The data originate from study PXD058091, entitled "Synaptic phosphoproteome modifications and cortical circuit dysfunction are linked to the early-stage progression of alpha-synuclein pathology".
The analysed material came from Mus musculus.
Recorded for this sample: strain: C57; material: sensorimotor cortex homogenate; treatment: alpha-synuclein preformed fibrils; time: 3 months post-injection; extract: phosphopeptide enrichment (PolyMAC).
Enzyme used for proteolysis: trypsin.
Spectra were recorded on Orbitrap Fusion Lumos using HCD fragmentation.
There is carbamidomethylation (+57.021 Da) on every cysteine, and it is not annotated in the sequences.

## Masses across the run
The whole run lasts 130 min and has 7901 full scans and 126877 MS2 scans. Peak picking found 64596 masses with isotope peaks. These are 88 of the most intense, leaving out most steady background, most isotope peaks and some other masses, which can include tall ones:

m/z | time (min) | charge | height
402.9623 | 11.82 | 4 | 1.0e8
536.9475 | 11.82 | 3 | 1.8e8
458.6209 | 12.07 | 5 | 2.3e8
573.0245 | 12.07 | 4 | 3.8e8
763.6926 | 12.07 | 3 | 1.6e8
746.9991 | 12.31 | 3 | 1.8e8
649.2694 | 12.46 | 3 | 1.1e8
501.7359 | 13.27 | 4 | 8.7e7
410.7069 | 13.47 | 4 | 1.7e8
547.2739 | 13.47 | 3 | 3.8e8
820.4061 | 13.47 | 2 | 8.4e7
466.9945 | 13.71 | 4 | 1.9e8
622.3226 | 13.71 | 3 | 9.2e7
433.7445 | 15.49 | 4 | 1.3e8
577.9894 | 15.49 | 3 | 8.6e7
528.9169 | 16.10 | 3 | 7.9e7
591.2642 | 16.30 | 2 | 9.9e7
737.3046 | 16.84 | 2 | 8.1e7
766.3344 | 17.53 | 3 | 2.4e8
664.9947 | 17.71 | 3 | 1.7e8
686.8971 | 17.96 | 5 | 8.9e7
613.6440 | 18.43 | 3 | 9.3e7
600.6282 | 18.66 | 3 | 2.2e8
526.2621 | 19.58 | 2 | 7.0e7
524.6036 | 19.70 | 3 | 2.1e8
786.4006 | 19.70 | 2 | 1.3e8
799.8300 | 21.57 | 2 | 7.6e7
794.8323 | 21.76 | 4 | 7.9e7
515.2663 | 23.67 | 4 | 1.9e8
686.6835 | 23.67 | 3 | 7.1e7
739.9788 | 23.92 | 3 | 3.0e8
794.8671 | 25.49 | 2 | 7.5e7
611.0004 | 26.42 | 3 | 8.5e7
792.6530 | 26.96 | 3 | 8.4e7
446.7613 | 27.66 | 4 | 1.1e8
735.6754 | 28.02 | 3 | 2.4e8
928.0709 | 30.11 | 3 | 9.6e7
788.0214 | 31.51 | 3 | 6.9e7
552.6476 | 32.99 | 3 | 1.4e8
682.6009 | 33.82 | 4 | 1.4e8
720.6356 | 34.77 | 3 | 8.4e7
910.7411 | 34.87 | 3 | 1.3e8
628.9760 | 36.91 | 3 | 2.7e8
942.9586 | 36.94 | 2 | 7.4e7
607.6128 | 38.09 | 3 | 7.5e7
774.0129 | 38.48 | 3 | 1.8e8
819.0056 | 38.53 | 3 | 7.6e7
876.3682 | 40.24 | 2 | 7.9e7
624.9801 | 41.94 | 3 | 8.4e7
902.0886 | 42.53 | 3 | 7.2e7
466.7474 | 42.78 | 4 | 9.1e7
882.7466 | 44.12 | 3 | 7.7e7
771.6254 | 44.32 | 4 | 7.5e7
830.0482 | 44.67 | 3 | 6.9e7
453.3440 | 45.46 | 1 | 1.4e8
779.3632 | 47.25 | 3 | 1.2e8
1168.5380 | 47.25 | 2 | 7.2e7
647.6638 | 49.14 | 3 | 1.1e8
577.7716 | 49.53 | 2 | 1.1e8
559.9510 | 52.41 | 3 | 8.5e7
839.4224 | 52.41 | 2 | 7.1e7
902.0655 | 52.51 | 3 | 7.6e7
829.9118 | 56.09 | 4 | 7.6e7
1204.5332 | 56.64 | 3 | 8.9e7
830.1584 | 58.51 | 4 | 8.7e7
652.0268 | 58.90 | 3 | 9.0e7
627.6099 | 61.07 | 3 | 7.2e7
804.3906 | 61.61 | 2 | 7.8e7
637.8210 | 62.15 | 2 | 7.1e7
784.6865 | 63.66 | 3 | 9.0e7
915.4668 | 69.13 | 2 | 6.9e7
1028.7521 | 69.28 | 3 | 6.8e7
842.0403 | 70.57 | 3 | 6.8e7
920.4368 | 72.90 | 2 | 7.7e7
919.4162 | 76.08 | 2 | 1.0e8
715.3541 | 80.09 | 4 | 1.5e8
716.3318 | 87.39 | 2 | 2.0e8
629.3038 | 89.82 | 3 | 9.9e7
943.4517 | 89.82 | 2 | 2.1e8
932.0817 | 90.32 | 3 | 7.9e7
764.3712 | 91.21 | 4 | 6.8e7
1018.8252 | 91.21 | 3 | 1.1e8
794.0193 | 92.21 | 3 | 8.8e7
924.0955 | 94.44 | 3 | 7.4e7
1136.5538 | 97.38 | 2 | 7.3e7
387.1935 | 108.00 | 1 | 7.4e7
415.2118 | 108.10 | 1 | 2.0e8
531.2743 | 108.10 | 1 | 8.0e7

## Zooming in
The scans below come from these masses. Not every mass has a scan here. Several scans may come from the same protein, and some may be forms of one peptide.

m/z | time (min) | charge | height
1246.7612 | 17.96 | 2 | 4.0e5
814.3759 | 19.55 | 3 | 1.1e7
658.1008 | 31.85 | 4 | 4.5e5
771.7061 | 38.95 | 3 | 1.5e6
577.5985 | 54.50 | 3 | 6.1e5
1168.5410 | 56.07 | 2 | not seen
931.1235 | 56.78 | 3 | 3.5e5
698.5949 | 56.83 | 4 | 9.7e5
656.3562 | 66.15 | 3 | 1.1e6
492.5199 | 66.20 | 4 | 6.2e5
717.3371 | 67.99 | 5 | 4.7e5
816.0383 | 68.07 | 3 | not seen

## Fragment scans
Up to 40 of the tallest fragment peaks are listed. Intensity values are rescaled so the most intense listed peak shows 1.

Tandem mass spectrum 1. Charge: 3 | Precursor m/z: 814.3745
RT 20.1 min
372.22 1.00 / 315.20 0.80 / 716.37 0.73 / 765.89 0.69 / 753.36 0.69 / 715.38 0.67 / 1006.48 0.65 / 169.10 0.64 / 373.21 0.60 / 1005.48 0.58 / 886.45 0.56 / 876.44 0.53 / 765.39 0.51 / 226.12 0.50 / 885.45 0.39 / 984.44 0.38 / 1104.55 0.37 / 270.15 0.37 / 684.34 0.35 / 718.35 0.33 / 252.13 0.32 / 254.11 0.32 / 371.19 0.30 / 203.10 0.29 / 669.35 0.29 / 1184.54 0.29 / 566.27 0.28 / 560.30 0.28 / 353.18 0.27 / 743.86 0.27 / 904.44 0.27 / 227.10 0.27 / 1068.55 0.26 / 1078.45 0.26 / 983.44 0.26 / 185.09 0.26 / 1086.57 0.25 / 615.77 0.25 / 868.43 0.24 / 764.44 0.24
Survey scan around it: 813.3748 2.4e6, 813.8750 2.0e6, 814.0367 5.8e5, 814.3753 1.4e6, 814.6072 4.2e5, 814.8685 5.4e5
Candidate: AQQRAES(ph)PETSAVESTQSTPQK as its M+1 isotope
Probability: 75%
Also possible: AQQRAESPET(ph)SAVESTQSTPQK as its M+1 isotope 5%; something unlisted 20%
Same sequence; the site is what is uncertain.
Source protein: Sister chromatid cohesion protein PDS5 homolog B (Pds5b, Q4VA53)
Explained peaks (best match): {"y3": 372.22, "b7-H3PO4": 753.36, "y9 isotope": 1006.48, "y9": 1005.48, "y8": 876.44, "y10": 1104.55, "b6": 684.34, "y5": 560.30}

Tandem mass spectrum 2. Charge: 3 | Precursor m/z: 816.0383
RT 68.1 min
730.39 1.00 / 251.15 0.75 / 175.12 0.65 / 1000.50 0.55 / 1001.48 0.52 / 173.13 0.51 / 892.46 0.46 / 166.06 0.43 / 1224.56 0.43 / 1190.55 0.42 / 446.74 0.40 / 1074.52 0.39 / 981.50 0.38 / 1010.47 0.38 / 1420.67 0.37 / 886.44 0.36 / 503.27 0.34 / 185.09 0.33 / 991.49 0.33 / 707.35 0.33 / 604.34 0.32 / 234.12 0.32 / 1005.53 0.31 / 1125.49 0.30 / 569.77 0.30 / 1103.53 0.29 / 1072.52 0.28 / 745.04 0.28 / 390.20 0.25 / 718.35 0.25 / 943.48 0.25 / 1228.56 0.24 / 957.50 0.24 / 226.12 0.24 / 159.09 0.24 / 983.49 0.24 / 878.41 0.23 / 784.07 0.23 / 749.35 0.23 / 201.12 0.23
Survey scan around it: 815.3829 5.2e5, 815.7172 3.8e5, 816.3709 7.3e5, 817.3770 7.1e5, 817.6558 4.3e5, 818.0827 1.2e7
Candidate: IHDLREQLMNSS(ph)LGS(ph)GTASLR as its M+1 isotope
Probability: 50%
Also possible: IHDLREQLMNS(ph)SLGS(ph)GTASLR as its M+1 isotope 35%; something unlisted 15%
Same sequence; the site is what is uncertain.
Source protein: Disks large homolog 4 (Dlg4, Q62108)
Explained peaks (best match): {"y8-H3PO4": 730.39, "b2": 251.15, "y1": 175.12, "b7": 892.46, "b7++": 446.74, "y10-H3PO4": 1010.47, "b8++": 503.27, "y18-H3PO4++": 991.49, "y6": 604.34, "b8": 1005.53}

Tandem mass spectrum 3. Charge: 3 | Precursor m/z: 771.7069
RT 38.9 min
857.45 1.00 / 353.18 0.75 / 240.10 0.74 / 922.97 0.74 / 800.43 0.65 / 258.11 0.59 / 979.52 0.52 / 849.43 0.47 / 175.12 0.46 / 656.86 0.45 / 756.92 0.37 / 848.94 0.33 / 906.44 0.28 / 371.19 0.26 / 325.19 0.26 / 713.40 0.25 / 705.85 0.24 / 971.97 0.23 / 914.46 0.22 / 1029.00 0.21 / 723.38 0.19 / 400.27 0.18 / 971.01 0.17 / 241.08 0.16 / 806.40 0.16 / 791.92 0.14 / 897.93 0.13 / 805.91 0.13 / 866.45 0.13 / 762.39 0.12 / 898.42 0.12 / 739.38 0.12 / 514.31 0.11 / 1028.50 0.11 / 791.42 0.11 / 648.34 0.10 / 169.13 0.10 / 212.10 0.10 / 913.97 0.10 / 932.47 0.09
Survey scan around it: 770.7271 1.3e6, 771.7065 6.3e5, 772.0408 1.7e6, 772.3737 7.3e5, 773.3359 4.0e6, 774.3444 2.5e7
Candidate: EQLMNSSLGSGTASLRS(ph)NPKR
Probability: 35%
Also possible: EQLMNSSLGS(ph)GTASLRSNPKR 30%; EQLMNSSLGSGTAS(ph)LRSNPKR 20%; EQLMNSSLGSGT(ph)ASLRSNPKR 10%
Same sequence; the site is what is uncertain.
Source protein: Disks large homolog 4 (Dlg4, Q62108)
Explained peaks (best match): {"y17-H3PO4++": 857.45, "b3-H2O": 353.18, "b2-H2O": 240.10, "y18-H3PO4++": 922.97, "y16-H3PO4++": 800.43, "b2": 258.11, "y19-H3PO4++": 979.52, "y1": 175.12, "y13-H3PO4++": 656.86, "y15-H3PO4++": 756.92, "y17++": 906.44, "b3": 371.19, "y14-H3PO4++": 713.40, "y13++": 705.85, "y19++ isotope": 1029.00, "y3": 400.27, "b2-NH3": 241.08, "y15++ isotope": 806.40, "y17-NH3++": 897.93, "y15++": 805.91, "y14++": 762.39, "y4": 514.31, "y19++": 1028.50, "NP internal": 212.10}

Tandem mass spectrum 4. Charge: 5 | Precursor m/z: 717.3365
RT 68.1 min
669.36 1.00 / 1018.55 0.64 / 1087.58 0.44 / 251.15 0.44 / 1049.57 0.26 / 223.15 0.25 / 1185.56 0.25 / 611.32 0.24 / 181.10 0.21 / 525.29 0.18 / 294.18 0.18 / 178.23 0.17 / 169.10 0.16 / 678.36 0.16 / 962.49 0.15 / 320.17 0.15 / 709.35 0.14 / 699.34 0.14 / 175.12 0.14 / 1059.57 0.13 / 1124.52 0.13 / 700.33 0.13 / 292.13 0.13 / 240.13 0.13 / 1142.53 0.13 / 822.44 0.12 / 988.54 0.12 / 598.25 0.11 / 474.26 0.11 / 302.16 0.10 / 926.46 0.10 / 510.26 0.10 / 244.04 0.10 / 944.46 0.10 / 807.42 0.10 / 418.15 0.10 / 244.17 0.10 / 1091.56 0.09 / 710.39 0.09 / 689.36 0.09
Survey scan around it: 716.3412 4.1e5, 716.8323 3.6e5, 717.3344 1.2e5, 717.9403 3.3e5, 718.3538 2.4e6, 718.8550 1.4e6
Candidate: YQDEDTPPLEHS(ph)PAHLPNQVNAPELVHVAER
Probability: 30%
Also possible: YQDEDT(ph)PPLEHSPAHLPNQVNAPELVHVAER 25%; something unlisted 45%
Same sequence; the site is what is uncertain.
Source protein: a variant or close relative of Disks large homolog 4 (Dlg4, Q62108), if the peptide is right
Explained peaks (best match): {"y9": 1049.57, "y5": 611.32, "y9++": 525.29, "y1": 175.12, "b2": 292.13, "y4": 474.26, "y25+++": 944.46, "y6": 710.39}

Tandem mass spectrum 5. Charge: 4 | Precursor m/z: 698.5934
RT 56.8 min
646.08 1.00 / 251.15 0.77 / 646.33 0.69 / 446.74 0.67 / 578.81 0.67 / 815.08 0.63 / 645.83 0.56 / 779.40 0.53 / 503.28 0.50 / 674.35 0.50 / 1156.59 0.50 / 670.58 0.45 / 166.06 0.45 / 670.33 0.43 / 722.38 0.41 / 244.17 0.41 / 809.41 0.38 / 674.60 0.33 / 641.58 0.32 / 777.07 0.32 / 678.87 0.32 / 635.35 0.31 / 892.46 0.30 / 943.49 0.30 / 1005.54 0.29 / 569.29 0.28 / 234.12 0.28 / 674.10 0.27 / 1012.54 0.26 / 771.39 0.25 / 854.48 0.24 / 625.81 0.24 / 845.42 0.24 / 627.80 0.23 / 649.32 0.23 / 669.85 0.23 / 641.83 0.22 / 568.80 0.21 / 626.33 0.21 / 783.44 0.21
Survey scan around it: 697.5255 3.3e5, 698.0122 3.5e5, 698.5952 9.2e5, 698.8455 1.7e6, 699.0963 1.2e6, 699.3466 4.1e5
Candidate: IHDLREQLMNSSLGSGTASLRS(ph)NPK
Probability: 60%
Also possible: IHDLREQLMNSSLGSGTAS(ph)LRSNPK 35%
Same sequence; the site is what is uncertain.
Source protein: Disks large homolog 4 (Dlg4, Q62108)
Explained peaks (best match): {"b2": 251.15, "b7++": 446.74, "y12-H3PO4++": 578.81, "y16-H3PO4++": 779.40, "b8++": 503.28, "parent-H3PO4++++ isotope": 674.35, "y15-H3PO4++": 722.38, "y2": 244.17, "y22+++": 809.41, "parent-H3PO4++++ 2nd isotope": 674.60, "y14-H3PO4++": 678.87, "y13-H3PO4++": 635.35, "b7": 892.46, "b8": 1005.54, "parent-H3PO4++++": 674.10, "y8-H3PO4": 854.48, "b10++": 625.81, "y12++": 627.80, "b9++": 568.80, "y7-H3PO4": 783.44}

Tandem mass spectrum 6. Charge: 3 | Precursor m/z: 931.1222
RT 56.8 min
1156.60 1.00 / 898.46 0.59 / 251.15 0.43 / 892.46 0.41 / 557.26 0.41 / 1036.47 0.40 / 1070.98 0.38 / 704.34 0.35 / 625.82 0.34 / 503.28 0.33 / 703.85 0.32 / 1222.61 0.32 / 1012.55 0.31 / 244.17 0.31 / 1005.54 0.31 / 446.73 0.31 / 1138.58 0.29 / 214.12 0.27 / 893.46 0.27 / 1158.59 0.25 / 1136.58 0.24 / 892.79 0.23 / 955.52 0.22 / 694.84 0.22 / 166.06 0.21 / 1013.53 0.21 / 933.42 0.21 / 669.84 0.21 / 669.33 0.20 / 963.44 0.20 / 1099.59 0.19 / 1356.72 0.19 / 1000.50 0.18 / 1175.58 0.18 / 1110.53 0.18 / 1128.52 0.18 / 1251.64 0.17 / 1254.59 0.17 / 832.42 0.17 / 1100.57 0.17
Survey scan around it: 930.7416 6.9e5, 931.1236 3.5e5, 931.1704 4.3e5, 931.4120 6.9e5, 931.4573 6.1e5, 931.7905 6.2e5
Candidate: IHDLREQLMNSSLGSGTAS(ph)LRSNPK
Probability: 40%
Also possible: IHDLREQLMNSSLGSGTASLRS(ph)NPK 35%; IHDLREQLMNSSLGSGT(ph)ASLRSNPK 10%; something unlisted 15%
Same sequence; the site is what is uncertain.
Source protein: Disks large homolog 4 (Dlg4, Q62108)
Explained peaks (best match): {"y12-H3PO4": 1156.60, "parent-H3PO4+++": 898.46, "b2": 251.15, "b7": 892.46, "y9-NH3": 1036.47, "b12-NH3++": 704.34, "b10++": 625.82, "b8++": 503.28, "b12-H2O++": 703.85, "y10-H3PO4": 1012.55, "y2": 244.17, "b8": 1005.54, "b7++": 446.73, "y4-H2O++": 214.12, "b9": 1136.58, "y9-H3PO4": 955.52, "b11++ isotope": 669.84, "b11++": 669.33, "y11-H3PO4": 1099.59, "y14-H3PO4": 1356.72, "y10": 1110.53, "y12": 1254.59, "b15-H2O++": 832.42}

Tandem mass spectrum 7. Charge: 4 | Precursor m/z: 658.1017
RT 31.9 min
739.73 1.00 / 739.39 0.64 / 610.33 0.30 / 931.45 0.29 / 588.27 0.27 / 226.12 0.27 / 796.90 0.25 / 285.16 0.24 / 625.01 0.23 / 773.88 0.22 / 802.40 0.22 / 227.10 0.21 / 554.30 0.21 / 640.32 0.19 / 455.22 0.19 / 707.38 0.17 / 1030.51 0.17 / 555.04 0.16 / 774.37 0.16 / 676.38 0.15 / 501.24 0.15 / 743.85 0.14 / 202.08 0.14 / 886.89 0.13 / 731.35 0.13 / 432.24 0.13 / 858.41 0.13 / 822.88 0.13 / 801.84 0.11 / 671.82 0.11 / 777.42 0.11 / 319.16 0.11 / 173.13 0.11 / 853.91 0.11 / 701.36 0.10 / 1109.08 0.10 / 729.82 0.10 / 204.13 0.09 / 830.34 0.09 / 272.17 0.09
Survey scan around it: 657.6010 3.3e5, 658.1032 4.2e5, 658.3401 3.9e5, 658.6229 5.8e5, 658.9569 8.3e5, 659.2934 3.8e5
Candidate: SLGASEERLSPALGITWANQLLM(ox)R
Probability: 25%
Also possible: something unlisted 75%
Source protein: DNA repair protein XRCC3 (Xrcc3, Q9CXE6), if the peptide is right
Explained peaks: {"y12-H2O++": 707.38, "b10": 1030.51, "y5": 676.38, "a2": 173.13}
Looks chimeric with: GVQVETISPGDGR (2+), giving b3 285.16, y5 501.24, y6 588.27, y7 701.36, y9 931.45

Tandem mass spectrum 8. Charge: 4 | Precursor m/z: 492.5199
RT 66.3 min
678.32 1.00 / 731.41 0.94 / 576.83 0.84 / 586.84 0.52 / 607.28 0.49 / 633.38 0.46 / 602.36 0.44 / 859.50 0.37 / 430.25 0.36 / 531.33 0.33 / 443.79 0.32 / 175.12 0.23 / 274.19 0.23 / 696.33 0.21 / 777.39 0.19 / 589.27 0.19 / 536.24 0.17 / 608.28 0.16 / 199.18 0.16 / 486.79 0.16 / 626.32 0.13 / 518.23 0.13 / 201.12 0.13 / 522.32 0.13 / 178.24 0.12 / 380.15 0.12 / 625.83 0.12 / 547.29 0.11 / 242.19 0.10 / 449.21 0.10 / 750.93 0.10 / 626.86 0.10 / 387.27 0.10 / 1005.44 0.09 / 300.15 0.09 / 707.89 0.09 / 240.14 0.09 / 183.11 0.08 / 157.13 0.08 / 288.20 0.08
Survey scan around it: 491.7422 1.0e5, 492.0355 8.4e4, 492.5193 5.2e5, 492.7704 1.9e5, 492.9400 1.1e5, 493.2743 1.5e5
Candidate: EVTHSAAVEALKEAGSIVR
Probability: 99%
Source protein: Disks large homolog 4 (Dlg4, Q62108)
Explained peaks: {"b7-H2O": 678.32, "y7": 731.41, "y11++": 586.84, "b6-H2O": 607.28, "y6": 602.36, "y8": 859.50, "y8++": 430.25, "y5": 531.33, "y1": 175.12, "y2": 274.19, "b7": 696.33, "b8-H2O": 777.39, "b5-H2O": 536.24, "y9++": 486.79, "a2": 201.12, "y10++": 522.32, "LK internal": 242.19, "b4-H2O": 449.21, "y15++": 750.93, "y3": 387.27, "AVE internal": 300.15}

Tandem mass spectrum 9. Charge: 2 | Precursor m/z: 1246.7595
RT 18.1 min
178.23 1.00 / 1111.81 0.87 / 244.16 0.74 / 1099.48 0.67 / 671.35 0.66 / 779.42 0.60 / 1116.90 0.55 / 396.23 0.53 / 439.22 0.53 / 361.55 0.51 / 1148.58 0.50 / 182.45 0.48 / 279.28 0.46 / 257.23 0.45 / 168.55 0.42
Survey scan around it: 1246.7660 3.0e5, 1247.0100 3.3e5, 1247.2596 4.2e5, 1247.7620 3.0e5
Candidate: EVLDISKGLVGRLTTLVDLLLPK
Probability: 50%
Also possible: something unlisted 50%
Source protein: Signal transducer and activator of transcription 2 (Stat2, Q9WVL2), if the peptide is right
Explained peaks: {"y2": 244.16, "b4-H2O": 439.22}

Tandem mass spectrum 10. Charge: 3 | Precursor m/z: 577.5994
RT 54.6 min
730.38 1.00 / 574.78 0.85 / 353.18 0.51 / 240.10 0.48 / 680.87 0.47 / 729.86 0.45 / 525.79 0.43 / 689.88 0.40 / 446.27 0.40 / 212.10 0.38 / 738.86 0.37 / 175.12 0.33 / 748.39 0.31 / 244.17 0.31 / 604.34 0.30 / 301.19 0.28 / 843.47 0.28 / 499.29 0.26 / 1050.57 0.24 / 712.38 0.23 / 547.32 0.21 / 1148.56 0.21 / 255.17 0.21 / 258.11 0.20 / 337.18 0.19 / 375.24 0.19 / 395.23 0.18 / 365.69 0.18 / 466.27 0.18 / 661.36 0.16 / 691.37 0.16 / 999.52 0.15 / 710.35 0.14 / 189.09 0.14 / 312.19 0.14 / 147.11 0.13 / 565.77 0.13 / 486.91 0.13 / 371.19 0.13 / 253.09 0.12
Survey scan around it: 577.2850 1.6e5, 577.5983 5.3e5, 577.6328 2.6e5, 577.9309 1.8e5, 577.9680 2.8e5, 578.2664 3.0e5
Candidate: EQLMNSSLGS(ph)GTASLR
Probability: 75%
Also possible: EQLMNSS(ph)LGSGTASLR 15%; EQLMNS(ph)SLGSGTASLR 5%
Same sequence; the site is what is uncertain.
Source protein: Disks large homolog 4 (Dlg4, Q62108)
Explained peaks (best match): {"y8-H3PO4": 730.38, "b3-H2O": 353.18, "b2-H2O": 240.10, "y4": 446.27, "y1": 175.12, "y6": 604.34, "y9-H3PO4": 843.47, "y5": 547.32, "b2": 258.11, "y7-H3PO4++": 337.18, "y3": 375.24, "y8-H3PO4++": 365.69, "b3": 371.19}

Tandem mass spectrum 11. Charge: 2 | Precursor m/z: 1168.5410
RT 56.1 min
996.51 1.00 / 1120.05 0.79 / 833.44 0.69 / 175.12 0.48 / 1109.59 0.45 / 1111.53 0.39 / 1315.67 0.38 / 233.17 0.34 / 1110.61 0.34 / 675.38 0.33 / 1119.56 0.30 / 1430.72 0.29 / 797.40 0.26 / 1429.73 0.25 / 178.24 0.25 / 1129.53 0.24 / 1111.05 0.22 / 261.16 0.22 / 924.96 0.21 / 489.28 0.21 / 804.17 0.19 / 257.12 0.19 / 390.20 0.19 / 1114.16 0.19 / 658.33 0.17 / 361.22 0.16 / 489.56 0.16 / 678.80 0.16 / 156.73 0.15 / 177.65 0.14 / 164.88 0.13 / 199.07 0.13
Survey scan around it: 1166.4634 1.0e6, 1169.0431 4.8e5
Candidate: FIEAGQYNS(ph)HLYGTSVQSVR
Probability: 98%
Source protein: Disks large homolog 4 (Dlg4, Q62108)
Explained peaks: {"y9": 996.51, "y8": 833.44, "y1": 175.12, "y10": 1109.59, "y12-H3PO4": 1315.67, "a2": 233.17, "y6": 675.38, "b2": 261.16, "y17-H3PO4++": 924.96, "y4": 489.28, "AGQ internal": 257.12, "b3": 390.20, "y3": 361.22}

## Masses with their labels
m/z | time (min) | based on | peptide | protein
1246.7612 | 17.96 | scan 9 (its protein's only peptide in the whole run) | EVLDISKGLVGRLTTLVDLLLPK (only a guess) | Stat2, if the peptide is right (rests on one peptide)
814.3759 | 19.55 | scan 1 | AQQRAES(ph)PETSAVESTQSTPQK as its M+1 isotope (site uncertain) | Pds5b
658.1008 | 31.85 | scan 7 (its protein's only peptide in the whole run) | SLGASEERLSPALGITWANQLLM(ox)R (only a guess) | Xrcc3, if the peptide is right (rests on one peptide)
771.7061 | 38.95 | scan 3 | EQLMNSSLGSGTASLRS(ph)NPKR (site uncertain) | Dlg4
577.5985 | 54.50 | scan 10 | EQLMNSSLGS(ph)GTASLR (site uncertain) | Dlg4
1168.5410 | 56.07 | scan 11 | FIEAGQYNS(ph)HLYGTSVQSVR | Dlg4
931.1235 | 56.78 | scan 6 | IHDLREQLMNSSLGSGTAS(ph)LRSNPK (site uncertain) | Dlg4
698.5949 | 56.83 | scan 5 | IHDLREQLMNSSLGSGTASLRS(ph)NPK (site uncertain) | Dlg4
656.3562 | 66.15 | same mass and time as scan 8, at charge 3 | EVTHSAAVEALKEAGSIVR | Dlg4
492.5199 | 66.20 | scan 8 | EVTHSAAVEALKEAGSIVR | Dlg4
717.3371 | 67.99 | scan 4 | YQDEDTPPLEHS(ph)PAHLPNQVNAPELVHVAER (only a guess) | a variant or close relative of Dlg4, if the peptide is right
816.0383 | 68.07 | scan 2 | IHDLREQLMNSS(ph)LGS(ph)GTASLR as its M+1 isotope (site uncertain) | Dlg4

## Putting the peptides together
- Scans 2, 3, 5, 6, 8, 10 and 11: 6 peptides of Disks large homolog 4 (Dlg4, Q62108). These scans cover residues 127-145, 404-429 and 598-617 of its 724 residues. Scan 4 may belong here too.